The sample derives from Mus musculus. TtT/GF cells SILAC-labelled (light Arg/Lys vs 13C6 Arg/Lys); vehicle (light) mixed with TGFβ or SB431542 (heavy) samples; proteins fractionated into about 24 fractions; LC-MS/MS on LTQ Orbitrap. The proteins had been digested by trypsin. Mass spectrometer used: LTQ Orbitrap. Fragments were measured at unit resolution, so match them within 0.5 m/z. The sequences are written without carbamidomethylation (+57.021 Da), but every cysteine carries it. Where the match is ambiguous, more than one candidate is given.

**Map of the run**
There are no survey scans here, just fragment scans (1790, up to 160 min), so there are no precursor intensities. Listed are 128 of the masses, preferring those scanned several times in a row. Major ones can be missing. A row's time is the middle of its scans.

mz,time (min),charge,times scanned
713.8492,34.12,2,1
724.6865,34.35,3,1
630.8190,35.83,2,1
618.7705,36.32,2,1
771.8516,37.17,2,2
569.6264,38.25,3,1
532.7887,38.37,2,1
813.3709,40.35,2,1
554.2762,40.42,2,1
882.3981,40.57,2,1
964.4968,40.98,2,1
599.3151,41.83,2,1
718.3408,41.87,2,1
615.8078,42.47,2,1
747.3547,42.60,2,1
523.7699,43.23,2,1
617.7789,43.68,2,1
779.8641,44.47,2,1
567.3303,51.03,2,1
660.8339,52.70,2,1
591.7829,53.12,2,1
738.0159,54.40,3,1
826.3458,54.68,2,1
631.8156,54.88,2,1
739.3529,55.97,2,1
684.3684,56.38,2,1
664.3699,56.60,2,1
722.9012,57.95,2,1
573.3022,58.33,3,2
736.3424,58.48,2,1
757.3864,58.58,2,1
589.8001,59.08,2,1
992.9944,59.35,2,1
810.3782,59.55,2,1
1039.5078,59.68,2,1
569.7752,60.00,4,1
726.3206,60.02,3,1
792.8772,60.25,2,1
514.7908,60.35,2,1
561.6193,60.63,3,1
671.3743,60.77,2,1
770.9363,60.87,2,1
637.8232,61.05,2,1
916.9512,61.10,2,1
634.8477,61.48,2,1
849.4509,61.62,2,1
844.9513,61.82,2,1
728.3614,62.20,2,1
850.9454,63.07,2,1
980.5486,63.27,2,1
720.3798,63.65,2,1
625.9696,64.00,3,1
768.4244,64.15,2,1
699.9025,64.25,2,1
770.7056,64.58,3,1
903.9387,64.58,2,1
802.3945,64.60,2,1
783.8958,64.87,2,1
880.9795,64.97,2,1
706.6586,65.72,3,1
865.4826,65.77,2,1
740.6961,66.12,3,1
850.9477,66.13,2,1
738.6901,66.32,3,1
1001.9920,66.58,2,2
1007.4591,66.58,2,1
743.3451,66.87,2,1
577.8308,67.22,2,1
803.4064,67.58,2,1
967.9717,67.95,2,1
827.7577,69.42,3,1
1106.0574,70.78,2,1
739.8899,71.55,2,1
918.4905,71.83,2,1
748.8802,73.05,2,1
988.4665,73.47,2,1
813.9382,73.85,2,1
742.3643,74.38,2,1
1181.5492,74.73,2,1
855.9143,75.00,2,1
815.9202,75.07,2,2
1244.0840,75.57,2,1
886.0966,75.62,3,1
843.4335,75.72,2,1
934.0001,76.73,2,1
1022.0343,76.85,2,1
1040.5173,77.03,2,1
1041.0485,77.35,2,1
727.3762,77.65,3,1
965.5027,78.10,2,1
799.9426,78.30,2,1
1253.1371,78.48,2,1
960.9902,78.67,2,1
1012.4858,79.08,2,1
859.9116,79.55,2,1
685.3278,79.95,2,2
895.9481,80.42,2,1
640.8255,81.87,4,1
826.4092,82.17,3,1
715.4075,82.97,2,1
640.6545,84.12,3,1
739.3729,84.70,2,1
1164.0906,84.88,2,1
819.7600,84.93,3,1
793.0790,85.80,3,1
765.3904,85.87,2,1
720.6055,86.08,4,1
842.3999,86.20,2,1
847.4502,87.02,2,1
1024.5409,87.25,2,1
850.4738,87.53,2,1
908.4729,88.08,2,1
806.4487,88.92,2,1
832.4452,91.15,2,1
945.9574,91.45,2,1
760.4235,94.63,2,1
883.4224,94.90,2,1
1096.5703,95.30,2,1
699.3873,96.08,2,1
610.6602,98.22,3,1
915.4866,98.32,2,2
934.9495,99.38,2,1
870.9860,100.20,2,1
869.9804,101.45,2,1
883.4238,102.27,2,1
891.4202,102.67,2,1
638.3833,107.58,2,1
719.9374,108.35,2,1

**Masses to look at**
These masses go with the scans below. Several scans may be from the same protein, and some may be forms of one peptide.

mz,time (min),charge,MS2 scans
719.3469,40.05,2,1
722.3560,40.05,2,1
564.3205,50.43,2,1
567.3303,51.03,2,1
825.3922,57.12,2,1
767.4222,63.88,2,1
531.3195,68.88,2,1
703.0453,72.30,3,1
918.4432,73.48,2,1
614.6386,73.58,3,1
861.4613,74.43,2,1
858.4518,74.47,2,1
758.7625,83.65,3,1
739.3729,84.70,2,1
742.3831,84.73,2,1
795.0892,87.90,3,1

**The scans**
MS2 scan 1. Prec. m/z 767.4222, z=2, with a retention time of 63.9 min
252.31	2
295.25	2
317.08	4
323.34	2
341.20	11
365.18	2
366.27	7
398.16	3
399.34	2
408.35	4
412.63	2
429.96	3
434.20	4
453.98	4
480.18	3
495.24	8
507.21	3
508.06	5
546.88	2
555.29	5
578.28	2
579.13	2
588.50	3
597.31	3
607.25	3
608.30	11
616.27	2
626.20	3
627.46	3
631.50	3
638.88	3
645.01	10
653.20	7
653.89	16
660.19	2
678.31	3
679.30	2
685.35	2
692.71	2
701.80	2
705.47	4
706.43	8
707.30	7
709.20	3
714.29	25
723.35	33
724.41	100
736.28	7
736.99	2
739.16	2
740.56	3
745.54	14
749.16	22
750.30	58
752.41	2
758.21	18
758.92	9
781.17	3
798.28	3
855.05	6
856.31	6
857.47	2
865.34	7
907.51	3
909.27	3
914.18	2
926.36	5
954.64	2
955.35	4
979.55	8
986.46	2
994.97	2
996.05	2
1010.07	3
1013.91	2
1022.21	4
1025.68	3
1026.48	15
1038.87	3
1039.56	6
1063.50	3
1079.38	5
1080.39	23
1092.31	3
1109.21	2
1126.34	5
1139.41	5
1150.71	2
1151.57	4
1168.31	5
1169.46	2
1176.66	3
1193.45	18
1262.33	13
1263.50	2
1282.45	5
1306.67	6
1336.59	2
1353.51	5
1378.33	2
Peptide call: NILLTNEQLENAR[Label:13C(6)] (near certain, 99%)
From: Sideroflexin-1 (Sfxn1, Q99JR1)
Ion assignments:
1080.39  y9
758.21  parent-H2O++
1193.45  y10
653.89  y11++
341.20  b3
608.30  y5
645.01  y11-H2O++
495.24  y4
979.55  y8
736.28  y6
865.34  y7
366.27  y3
1039.56  b9
1306.67  y11
926.36  b8
555.29  b5
1151.57  b10-NH3
1063.50  y9-NH3
798.28  b7
1336.59  b12-NH3

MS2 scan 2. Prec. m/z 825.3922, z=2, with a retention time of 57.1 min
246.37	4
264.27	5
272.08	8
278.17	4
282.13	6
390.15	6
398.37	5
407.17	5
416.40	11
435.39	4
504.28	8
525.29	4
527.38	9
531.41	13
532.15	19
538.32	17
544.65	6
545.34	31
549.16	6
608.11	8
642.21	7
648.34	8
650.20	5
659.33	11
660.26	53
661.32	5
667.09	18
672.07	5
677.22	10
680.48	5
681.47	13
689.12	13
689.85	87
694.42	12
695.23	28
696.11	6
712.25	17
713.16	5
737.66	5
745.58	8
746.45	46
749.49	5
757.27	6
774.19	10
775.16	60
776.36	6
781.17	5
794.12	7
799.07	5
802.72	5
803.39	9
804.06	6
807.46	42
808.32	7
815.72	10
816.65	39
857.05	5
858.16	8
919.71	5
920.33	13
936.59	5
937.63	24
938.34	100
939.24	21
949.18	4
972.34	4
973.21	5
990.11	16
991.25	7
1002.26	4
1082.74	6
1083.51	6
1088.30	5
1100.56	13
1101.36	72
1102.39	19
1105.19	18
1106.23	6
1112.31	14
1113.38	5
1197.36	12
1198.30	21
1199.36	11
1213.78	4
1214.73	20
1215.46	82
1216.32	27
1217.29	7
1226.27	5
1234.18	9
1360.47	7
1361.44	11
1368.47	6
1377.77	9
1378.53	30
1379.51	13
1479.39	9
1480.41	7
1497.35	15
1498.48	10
Peptide call: TGLYNYYDDEK[Label:13C(6)]EK[Label:13C(6)] (near certain, 99%)
From: Serpin H1 (Serpinh1, P19324)
Ion assignments:
938.34  y7
689.85  y10++
1215.46  y9
1101.36  y8
775.16  y6
660.26  y5
746.45  y11++
816.65  parent-H2O++
545.34  y4
1378.53  y10
695.23  b6-NH3
1216.32  y9 13C
939.24  y7 13C
532.15  b5-NH3
1102.39  y8 13C
712.25  b6
1379.51  y10 13C
920.33  y7-H2O
1197.36  y9-H2O
1361.44  y10-NH3
858.16  b7-NH3
272.08  b3
1360.47  y10-H2O
642.21  y5-H2O
1368.47  b11
549.16  b5
282.13  y2
757.27  y6-H2O
696.11  b6-NH3 13C
407.17  a4
661.32  y5 13C
713.16  b6 13C
1088.30  b9-NH3
973.21  b8-NH3
972.34  b8-H2O

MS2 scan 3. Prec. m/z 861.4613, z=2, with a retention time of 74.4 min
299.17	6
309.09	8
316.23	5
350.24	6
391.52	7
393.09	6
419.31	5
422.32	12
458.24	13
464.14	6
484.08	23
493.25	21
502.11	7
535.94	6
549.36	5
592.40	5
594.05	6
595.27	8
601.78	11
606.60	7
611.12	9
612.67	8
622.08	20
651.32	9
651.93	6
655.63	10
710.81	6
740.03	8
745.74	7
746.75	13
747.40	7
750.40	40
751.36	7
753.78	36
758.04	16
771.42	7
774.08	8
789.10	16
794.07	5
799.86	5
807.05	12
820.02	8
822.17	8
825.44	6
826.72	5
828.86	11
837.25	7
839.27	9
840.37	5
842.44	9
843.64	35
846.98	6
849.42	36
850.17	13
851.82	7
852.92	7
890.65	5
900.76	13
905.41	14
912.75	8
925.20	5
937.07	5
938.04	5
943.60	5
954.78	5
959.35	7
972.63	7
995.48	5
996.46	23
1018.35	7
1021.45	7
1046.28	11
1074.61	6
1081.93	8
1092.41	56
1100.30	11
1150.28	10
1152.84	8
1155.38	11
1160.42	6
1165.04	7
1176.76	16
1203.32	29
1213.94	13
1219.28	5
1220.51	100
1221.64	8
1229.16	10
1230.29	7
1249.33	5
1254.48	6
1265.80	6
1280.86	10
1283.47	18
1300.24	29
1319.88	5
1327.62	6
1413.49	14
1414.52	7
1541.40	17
Peptide call: TLSTVQNEVQEALQR[Label:13C(6)] (near certain, 99%)
From: Nucleoprotein TPR (Tpr, F6ZDS4)
Ion assignments:
1220.51  y10
1092.41  y9
750.40  y6
849.42  y7
484.08  b5-H2O
493.25  y4
622.08  y5
1283.47  b12-NH3
1541.40  b14
1413.49  b13
422.32  y3
601.78  y10-H2O++
1100.30  b10
651.32  y11-H2O++
1221.64  y10 13C
309.09  y2
502.11  b5
1414.52  b13 13C
751.36  y6 13C
710.81  y12++

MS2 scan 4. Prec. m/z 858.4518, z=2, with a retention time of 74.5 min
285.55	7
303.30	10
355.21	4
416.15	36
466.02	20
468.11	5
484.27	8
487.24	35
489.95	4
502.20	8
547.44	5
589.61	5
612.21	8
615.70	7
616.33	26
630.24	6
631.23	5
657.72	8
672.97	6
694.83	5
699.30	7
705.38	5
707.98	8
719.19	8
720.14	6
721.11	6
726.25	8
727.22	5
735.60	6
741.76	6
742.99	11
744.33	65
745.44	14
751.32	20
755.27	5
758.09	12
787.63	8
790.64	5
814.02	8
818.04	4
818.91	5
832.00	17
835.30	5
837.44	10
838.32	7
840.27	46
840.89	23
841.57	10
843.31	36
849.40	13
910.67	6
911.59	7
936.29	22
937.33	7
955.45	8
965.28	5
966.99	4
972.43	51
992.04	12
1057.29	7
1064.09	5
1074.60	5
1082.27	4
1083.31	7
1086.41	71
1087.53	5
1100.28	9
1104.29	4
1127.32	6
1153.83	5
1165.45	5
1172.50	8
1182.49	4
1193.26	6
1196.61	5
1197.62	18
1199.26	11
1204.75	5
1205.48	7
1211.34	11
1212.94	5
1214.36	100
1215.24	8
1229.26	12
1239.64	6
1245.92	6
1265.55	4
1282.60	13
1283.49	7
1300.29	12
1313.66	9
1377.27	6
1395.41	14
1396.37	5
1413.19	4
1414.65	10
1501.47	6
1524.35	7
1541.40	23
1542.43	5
Compared with scan 3, the neutral mass is about 6.02 Da lighter. The peaks in common include scan 3's b5. Shifted by that mass: scan 3's y3 to 416.15, y4 to 487.24, y5 to 616.33, y7 to 843.31, y9 to 1086.41.
Peptide call: TLSTVQNEVQEALQR (near certain, 99%)
From: Nucleoprotein TPR (Tpr, F6ZDS4)
Ion assignments:
1214.36  y10
1086.41  y9
744.33  y6 or b7
972.43  y8
843.31  y7
416.15  y3
487.24  y4
616.33  y5
751.32  y13++
849.40  parent-H2O++
1282.60  b12-H2O
1414.65  y12
1313.66  y11
1215.24  y10 13C
707.98  y12++
726.25  b7-H2O or y6-H2O
955.45  b9-NH3 or y8-NH3
484.27  b5-H2O
612.21  b6-H2O
502.20  b5
630.24  b6
1087.53  y9 13C

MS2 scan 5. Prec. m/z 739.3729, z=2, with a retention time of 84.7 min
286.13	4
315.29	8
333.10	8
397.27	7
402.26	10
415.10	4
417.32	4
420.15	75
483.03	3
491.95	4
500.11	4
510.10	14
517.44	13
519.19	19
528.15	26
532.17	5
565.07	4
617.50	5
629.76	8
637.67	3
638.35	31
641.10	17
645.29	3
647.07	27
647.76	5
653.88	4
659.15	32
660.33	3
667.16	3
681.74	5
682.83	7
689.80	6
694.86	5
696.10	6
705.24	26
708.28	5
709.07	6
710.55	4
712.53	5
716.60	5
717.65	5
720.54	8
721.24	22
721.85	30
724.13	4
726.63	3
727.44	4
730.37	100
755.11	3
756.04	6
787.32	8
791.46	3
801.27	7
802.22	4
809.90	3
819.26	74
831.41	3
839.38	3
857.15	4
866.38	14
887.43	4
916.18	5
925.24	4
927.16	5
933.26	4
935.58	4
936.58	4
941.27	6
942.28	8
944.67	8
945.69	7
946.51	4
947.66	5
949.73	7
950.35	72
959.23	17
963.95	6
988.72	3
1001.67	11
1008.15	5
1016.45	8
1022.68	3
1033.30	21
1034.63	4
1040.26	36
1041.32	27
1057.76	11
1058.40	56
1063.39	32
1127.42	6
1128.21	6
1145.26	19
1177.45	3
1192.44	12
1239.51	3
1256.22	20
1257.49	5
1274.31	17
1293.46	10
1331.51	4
Peptide call: ALTELMNWVSEGK (near certain, 99%)
From: Prostaglandin reductase 1 (Ptgr1, Q91YR9)
Ion assignments:
730.37  parent-H2O++
420.15  y4
819.26  y7
950.35  y8
1058.40  b9
1063.39  y9
659.15  b6
638.35  y11-H2O++
647.07  y11++
528.15  b5
705.24  y6
519.19  y5
959.23  b8
510.10  b5-H2O
1192.44  y10
1293.46  y11
333.10  y3
942.28  b8-NH3
801.27  y7-H2O
1127.42  b10-H2O
941.27  b8-H2O
1257.49  b11-NH3
532.17  y9++
415.10  b4
500.11  a5
286.13  b3
1331.51  b12
933.26  y8-NH3
660.33  b6 13C

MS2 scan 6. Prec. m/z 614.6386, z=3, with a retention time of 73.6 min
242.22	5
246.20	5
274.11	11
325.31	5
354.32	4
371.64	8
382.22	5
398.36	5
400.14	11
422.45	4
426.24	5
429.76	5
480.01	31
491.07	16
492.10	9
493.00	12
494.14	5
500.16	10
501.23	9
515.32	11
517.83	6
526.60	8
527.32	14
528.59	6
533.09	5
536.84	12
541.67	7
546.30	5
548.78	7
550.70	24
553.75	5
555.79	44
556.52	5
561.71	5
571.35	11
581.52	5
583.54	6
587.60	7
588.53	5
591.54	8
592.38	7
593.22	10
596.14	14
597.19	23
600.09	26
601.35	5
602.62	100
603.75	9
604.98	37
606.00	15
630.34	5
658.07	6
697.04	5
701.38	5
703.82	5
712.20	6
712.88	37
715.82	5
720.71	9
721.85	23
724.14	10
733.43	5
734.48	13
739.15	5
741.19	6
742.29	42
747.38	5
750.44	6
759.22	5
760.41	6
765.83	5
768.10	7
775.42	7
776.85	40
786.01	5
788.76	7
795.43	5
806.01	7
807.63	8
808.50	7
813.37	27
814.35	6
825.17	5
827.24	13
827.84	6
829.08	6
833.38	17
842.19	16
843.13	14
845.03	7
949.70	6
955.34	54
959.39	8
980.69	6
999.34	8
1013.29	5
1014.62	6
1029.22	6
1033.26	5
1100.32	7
Peptide call: SALQSINEWASQTTDGK[Label:13C(6)] (near certain, 99%)
From: Serpin H1 (Serpinh1, P19324)
Ion assignments:
555.79  y10-H2O++
742.29  y7
776.85  y14-H2O++
712.88  y13-H2O++
813.37  y8
600.09  b6
550.70  b10++
721.85  y13++
833.38  y15-H2O++
842.19  y15++
527.32  y5
400.14  b4
515.32  b9++
500.16  y9++
371.64  y7++
999.34  y9
814.35  y8 13C
426.24  y4

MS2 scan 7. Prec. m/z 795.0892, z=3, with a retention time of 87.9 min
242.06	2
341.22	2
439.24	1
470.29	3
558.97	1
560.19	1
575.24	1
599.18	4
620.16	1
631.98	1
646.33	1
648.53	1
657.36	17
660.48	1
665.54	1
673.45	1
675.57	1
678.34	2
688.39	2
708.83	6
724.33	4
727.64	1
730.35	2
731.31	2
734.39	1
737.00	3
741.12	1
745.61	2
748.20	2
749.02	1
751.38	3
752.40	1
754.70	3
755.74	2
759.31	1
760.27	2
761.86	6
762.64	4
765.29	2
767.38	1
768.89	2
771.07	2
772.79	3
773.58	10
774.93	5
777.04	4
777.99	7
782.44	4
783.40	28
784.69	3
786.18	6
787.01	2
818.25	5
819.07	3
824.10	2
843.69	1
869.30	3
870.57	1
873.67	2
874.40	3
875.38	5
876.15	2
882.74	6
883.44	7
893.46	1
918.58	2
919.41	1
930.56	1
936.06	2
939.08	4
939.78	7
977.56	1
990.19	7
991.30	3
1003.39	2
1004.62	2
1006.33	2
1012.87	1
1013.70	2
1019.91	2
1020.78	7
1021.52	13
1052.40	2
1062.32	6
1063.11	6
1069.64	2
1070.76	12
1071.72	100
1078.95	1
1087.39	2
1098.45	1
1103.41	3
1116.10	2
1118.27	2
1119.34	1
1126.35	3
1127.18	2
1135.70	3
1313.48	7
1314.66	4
Peptide call: IQTYLESTK[Label:13C(6)]PIIDLYEEMGK[Label:13C(6)] (near certain, 99%)
From: UMP-CMP kinase (Cmpk1, Q9DBP5)
Ion assignments:
1071.72  y18++
657.36  y11++
1021.52  y17++
1313.48  y11
774.93  y13++
875.38  y7
724.33  y12++
599.18  y5
1314.66  y11 13C
1135.70  y19++
1103.41  y9
470.29  y4
1087.39  b18++
748.20  b6
730.35  b6-H2O
749.02  b6 13C

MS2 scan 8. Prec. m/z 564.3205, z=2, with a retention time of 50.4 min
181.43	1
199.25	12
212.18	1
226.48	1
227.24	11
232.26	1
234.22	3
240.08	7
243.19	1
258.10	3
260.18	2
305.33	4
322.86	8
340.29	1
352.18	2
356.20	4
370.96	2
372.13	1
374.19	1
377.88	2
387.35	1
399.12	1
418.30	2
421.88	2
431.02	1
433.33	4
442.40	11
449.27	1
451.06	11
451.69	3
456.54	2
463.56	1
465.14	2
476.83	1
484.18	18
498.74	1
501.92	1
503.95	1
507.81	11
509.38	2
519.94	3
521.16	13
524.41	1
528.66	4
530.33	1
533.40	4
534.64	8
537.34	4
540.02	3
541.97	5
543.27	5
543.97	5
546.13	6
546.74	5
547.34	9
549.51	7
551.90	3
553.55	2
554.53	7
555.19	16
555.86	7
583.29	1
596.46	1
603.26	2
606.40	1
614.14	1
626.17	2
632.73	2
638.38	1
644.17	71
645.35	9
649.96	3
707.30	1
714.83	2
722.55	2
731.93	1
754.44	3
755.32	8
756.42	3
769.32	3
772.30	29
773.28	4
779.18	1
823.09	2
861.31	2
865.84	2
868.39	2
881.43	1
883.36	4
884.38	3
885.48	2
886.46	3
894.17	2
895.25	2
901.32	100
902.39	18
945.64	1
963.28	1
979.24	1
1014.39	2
Peptide call: LIEQPELASK (near certain, 99%)
From: Dihydrofolate reductase (Dhfr, P00375)
Ion assignments:
901.32  y8
644.17  y6
772.30  y7
484.18  b4
902.39  y8 13C
555.19  parent-H2O++
199.25  a2
227.24  b2
442.40  y8-H2O++
451.06  y8++
507.81  y9++
547.34  y5
645.35  y6 13C
755.32  y7-NH3
322.86  y6++
773.28  y7 13C
883.36  y8-H2O
356.20  b3
234.22  y2
754.44  y7-H2O
756.42  y7-NH3 13C
418.30  y4

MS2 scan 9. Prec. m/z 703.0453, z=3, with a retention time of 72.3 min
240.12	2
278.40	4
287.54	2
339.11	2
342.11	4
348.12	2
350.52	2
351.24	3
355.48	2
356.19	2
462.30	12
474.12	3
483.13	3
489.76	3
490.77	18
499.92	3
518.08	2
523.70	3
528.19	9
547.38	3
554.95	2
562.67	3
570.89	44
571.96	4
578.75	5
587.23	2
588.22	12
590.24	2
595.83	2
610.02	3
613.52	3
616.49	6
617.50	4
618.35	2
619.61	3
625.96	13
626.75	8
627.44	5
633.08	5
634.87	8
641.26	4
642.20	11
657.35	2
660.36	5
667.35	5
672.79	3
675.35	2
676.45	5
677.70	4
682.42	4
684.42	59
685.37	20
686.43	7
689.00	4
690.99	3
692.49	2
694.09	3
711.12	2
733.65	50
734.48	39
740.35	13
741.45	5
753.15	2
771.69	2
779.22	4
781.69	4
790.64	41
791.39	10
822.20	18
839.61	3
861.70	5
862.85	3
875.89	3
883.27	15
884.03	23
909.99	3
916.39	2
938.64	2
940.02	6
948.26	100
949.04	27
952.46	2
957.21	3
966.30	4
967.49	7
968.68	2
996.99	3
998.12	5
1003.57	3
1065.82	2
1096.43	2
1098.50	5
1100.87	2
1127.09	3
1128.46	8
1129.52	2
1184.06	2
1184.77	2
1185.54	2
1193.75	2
Peptide call: LVEWIVVQCGPDVGR[Label:13C(6)]PDR[Label:13C(6)] (near certain, 99%)
From: Transgelin (Tagln, P37804)
Ion assignments:
948.26  y16++
684.42  y12++
733.65  y13++
570.89  y10++
790.64  y14++
490.77  y9++
883.27  y15++
625.96  y11-H2O++
740.35  b6
462.30  y8++
528.19  b4
634.87  y11++
967.49  b8
741.45  b6 13C
342.11  b3
968.68  b8 13C

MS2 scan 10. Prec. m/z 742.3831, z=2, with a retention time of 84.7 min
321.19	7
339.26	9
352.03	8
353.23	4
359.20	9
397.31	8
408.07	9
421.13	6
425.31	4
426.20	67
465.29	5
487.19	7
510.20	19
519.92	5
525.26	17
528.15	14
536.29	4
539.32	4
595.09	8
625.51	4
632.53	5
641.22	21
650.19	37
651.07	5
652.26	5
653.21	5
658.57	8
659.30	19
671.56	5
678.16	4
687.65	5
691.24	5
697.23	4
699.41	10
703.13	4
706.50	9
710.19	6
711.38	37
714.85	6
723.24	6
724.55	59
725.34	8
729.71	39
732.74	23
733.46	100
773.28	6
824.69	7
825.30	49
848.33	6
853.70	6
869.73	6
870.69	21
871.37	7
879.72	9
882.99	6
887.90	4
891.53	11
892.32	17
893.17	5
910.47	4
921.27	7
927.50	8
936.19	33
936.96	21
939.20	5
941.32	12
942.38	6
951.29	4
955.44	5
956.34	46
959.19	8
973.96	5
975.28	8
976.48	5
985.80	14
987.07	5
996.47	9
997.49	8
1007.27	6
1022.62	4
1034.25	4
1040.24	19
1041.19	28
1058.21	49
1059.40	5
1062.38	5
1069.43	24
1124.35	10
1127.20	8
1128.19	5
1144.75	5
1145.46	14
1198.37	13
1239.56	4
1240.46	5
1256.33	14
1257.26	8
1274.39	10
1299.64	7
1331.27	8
Against scan 5, this peptide measures about 6.02 Da heavier. Shared peaks include that scan's b5, b6 and b9. Shifted by that mass: that scan's y3 to 339.26, y4 to 426.20, y5 to 525.26, y6 to 711.38, y7 to 825.30.
Peptide call: ALTELMNWVSEGK[Label:13C(6)] (near certain, 99%)
From: Prostaglandin reductase 1 (Ptgr1, Q91YR9)
Ion assignments:
733.46  parent-H2O++
426.20  y4
825.30  y7
1058.21  b9
956.34  y8
711.38  y6
650.19  y11++
1069.43  y9
641.22  b6-H2O or y11-H2O++
659.30  b6
510.20  b5-H2O
525.26  y5
528.15  b5
1145.46  b10
1198.37  y10
941.32  b8-H2O
1274.39  b11
408.07  y4-H2O
339.26  y3
1299.64  y11
773.28  b7
1059.40  b9 13C

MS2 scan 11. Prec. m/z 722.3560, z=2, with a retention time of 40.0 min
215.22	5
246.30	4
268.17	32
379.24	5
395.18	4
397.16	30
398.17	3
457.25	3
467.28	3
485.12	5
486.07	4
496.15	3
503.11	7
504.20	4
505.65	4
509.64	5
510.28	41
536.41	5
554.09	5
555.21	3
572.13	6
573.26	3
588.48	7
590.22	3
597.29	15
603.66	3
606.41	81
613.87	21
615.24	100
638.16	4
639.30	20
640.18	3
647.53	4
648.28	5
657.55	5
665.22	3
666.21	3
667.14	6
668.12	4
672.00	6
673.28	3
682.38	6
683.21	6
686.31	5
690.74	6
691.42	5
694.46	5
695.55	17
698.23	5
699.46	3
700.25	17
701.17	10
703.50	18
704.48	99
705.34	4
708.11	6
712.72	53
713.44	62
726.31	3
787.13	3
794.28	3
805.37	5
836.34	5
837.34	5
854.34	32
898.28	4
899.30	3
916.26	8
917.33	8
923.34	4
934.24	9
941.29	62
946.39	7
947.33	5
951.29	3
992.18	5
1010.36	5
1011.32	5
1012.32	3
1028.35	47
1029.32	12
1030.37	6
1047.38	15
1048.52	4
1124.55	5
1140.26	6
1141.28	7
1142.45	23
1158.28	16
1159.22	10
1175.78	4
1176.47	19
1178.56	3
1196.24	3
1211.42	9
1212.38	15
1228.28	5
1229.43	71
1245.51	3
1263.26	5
Peptide call: TLSNSSQSELESR[Label:13C(6)] (near certain, 99%)
From: Golgin subfamily A member 5 (Golga5, Q9QYE6)
Ion assignments:
615.24  y11++
1229.43  y11
713.44  parent-H2O++
941.29  y8
1028.35  y9
510.28  y4
854.34  y7
268.17  y2
397.16  y3
1142.45  y10
639.30  y5
1176.47  b11
700.25  b7-H2O
1212.38  y11-NH3
1047.38  b10
1029.32  y9 13C
701.17  b7-H2O 13C
1211.42  y11-H2O
934.24  b9
916.26  b9-H2O
503.11  b5
1010.36  y9-H2O
485.12  b5-H2O
836.34  y7-H2O
805.37  b8
1048.52  b10 13C
923.34  y8-H2O
640.18  y5 13C
590.22  b6
726.31  y6
1245.51  b12-H2O

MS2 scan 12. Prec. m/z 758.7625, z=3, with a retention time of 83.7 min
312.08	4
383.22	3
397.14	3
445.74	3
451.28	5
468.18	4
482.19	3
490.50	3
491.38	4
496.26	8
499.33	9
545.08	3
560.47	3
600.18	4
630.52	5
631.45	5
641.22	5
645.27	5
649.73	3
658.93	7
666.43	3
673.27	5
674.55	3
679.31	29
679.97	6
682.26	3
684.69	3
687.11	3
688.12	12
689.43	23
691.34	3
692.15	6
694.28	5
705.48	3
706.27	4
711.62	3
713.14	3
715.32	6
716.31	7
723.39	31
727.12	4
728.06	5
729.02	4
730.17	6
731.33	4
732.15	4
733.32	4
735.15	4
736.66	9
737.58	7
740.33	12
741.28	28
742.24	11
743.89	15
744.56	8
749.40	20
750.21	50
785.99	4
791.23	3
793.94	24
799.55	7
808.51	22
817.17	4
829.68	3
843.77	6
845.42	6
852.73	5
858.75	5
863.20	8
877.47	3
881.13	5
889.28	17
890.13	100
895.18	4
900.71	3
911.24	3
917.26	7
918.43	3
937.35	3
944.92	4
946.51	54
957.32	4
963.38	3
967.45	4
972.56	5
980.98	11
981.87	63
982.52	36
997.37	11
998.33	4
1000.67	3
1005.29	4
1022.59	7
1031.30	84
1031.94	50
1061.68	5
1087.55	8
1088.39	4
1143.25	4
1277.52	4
Peptide call: VLVALYEEPEK[Label:13C(6)]PTSALDFLK[Label:13C(6)] (near certain, 99%)
From: c-Myc-binding protein (Mycbp, Q9EQS3)
Ion assignments:
890.13  y15++
1031.30  y18++
981.87  y17++
946.51  y16++
808.51  y14++ or b15-H2O++
743.89  y13++
688.12  b12++
997.37  y9
499.33  y9++
496.26  b5
998.33  y9 13C
383.22  b4

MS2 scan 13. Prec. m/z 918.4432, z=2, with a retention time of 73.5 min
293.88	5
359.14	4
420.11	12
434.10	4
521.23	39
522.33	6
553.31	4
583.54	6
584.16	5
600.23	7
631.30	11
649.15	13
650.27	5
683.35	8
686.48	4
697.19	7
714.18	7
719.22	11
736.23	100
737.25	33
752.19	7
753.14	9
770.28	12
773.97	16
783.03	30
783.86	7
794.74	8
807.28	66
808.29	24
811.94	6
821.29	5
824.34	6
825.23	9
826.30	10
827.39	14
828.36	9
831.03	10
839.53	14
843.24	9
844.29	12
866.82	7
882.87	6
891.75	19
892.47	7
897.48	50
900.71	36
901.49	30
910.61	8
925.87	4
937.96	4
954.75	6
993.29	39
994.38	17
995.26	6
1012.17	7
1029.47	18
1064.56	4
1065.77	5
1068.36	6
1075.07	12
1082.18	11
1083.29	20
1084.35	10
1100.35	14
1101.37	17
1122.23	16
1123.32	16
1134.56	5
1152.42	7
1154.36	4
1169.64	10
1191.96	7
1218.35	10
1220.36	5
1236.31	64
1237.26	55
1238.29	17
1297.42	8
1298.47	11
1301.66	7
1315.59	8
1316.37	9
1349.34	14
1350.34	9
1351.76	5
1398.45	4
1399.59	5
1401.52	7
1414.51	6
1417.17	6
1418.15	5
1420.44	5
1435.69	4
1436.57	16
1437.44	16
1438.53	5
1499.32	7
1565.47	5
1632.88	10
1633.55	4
Compared with scan 6, this peptide measures about 6.02 Da lighter. Shared peaks include that scan's b6. Shifted by that mass: that scan's y4 to 420.11, y5 to 521.23, y7 to 736.23, y8 to 807.28, y9 to 993.29.
Peptide call: SALQSINEWASQTTDGK (near certain, 99%)
From: Serpin H1 (Serpinh1, P19324)
Ion assignments:
736.23  y7
807.28  y8
1236.31  y11
1237.26  y11 13C
993.29  y9
521.23  y5
737.25  y7 13C
783.03  y14++
808.29  y8 13C
1083.29  b10-NH3
1029.47  b9
994.38  y9 13C
773.97  y14-H2O++
1437.44  y13 13C
1436.57  y13
1122.23  y10
1349.34  y12
839.53  y15++
1100.35  b10
649.15  y6
420.11  y4
1298.47  b12-NH3
719.22  y7-NH3 or y13++
631.30  y6-H2O
1632.88  b15
1084.35  b10-NH3 13C
1218.35  y11-H2O
826.30  b8-NH3
1350.34  y12 13C
843.24  b8
825.23  b8-H2O
1315.59  b12
1297.42  b12-H2O
600.23  b6
697.19  b7-NH3
714.18  b7
522.33  y5 13C
650.27  y6 13C
1399.59  b13-NH3
1398.45  b13-H2O

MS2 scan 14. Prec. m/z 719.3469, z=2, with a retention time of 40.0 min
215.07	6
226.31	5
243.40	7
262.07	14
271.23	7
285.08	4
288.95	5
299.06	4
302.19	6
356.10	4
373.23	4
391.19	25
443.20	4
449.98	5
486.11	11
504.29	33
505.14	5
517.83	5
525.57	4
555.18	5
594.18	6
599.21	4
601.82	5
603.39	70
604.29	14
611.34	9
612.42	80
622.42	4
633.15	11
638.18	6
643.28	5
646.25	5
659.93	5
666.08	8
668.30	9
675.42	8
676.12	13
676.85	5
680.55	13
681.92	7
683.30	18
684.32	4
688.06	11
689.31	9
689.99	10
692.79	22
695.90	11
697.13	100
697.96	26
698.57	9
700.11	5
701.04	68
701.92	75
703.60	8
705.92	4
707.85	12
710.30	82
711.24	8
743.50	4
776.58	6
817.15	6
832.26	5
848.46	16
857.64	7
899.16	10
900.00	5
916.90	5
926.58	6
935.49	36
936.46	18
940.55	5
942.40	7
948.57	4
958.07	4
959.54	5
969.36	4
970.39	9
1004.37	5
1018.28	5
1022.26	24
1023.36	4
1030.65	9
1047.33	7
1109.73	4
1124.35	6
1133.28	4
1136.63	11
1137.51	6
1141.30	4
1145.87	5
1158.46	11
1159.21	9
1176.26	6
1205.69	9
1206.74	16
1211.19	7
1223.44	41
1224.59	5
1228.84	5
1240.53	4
Against scan 11, this peptide measures about 6.02 Da lighter. Moved by the same mass: scan 11's y2 to 262.07, y3 to 391.19, y4 to 504.29, y5 to 633.15, y7 to 848.46.
Peptide call: TLSNSSQSELESR (near certain, 99%)
From: Golgin subfamily A member 5 (Golga5, Q9QYE6)
Ion assignments:
710.30  parent-H2O++
612.42  y11++
603.39  y11-H2O++
1223.44  y11
935.49  y8
504.29  y4
391.19  y3
1022.26  y9
936.46  y8 13C
848.46  y7
262.07  y2
1158.46  b11-H2O
633.15  y5
1136.63  y10
486.11  b5-NH3
1137.51  y10 13C
215.07  b2
302.19  b3
1004.37  y9-H2O
505.14  y4 13C
1224.59  y11 13C
373.23  y3-H2O
1023.36  y9 13C

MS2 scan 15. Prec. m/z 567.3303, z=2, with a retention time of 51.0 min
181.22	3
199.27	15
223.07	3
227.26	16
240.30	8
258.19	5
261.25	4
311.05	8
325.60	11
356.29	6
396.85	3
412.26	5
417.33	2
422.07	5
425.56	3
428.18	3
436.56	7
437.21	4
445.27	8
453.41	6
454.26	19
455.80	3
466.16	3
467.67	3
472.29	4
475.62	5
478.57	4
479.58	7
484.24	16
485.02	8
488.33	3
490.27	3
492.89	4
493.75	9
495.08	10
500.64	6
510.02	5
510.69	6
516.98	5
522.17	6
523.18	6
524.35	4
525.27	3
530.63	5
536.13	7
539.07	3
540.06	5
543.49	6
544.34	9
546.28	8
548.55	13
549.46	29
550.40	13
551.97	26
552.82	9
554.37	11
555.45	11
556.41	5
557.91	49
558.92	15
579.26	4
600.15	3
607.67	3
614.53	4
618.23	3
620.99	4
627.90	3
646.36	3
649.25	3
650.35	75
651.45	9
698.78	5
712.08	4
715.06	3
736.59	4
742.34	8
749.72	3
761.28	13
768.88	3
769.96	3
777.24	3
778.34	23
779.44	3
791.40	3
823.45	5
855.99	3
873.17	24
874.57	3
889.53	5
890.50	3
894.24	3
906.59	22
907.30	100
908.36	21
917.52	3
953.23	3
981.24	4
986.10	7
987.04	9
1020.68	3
Compared with scan 8, this peptide measures about 6.02 Da heavier. Shared peaks include scan 8's b2, b3 and b4. Moved by the same mass, divided by the ion's charge: that scan's y6 to 650.35, y6++ to 325.60, y7 to 778.34, y8 to 907.30, y8++ to 454.26.
Peptide call: LIEQPELASK[Label:13C(6)] (near certain, 99%)
From: Dihydrofolate reductase (Dhfr, P00375)
Ion assignments:
907.30  y8
650.35  y6
557.91  parent-H2O++
778.34  y7
908.36  y8 13C
454.26  y8++
227.26  b2
484.24  b4
199.27  a2
325.60  y6++
651.45  y6 13C
311.05  y3
356.29  b3
823.45  b7
889.53  y8-H2O
779.44  y7 13C
223.07  y2-NH3
466.16  b4-H2O
1020.68  y9

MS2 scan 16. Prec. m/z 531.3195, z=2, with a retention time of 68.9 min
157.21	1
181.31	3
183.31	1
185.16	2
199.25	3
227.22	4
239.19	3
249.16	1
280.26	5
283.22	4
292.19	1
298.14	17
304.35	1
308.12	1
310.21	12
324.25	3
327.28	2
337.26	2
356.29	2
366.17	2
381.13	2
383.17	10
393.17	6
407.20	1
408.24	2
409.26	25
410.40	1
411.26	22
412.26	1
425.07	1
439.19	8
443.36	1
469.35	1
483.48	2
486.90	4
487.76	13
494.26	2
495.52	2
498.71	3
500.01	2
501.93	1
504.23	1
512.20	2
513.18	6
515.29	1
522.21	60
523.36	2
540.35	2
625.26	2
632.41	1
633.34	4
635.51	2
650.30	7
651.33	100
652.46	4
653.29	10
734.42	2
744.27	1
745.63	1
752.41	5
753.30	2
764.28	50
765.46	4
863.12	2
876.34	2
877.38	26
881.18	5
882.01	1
Peptide call: SPLLEIVER[Label:13C(6)] (near certain, 99%)
From: Twinfilin-1 (Twf1, Q91YR1)
Ion assignments:
651.33  y5
764.28  y6
877.38  y7
409.26  y3
411.26  b4
298.14  b3
487.76  y8++
310.21  y2
653.29  b6
383.17  y6++ or a4
439.19  y7++
393.17  b4-H2O
280.26  b3-H2O
752.41  b7
633.34  y5-H2O
652.46  y5 13C
765.46  y6 13C
181.31  y1
185.16  b2
540.35  b5
625.26  a6
753.30  b7 13C
410.40  y3 13C
412.26  b4 13C

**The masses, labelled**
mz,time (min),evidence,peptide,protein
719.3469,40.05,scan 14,TLSNSSQSELESR,Golga5
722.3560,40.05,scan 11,TLSNSSQSELESR[Label:13C(6)],Golga5
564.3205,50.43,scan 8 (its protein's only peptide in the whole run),LIEQPELASK,Dhfr (rests on one peptide)
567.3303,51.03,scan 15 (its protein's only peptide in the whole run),LIEQPELASK[Label:13C(6)],Dhfr (rests on one peptide)
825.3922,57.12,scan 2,TGLYNYYDDEK[Label:13C(6)]EK[Label:13C(6)],Serpinh1
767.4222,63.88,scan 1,NILLTNEQLENAR[Label:13C(6)],Sfxn1
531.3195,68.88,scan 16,SPLLEIVER[Label:13C(6)],Twf1
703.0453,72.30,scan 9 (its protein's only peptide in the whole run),LVEWIVVQCGPDVGR[Label:13C(6)]PDR[Label:13C(6)],Tagln (rests on one peptide)
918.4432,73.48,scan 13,SALQSINEWASQTTDGK,Serpinh1
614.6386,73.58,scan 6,SALQSINEWASQTTDGK[Label:13C(6)],Serpinh1
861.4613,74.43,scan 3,TLSTVQNEVQEALQR[Label:13C(6)],Tpr
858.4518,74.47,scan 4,TLSTVQNEVQEALQR,Tpr
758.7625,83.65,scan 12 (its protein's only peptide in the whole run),VLVALYEEPEK[Label:13C(6)]PTSALDFLK[Label:13C(6)],Mycbp (rests on one peptide)
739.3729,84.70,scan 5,ALTELMNWVSEGK,Ptgr1
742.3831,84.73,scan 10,ALTELMNWVSEGK[Label:13C(6)],Ptgr1
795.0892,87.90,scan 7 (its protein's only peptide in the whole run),IQTYLESTK[Label:13C(6)]PIIDLYEEMGK[Label:13C(6)],Cmpk1 (rests on one peptide)

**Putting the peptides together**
- Scans 2, 6 and 13: 2 peptides of Serpin H1 (Serpinh1, P19324). These scans cover residues 167-183 and 239-251 of its 417 residues.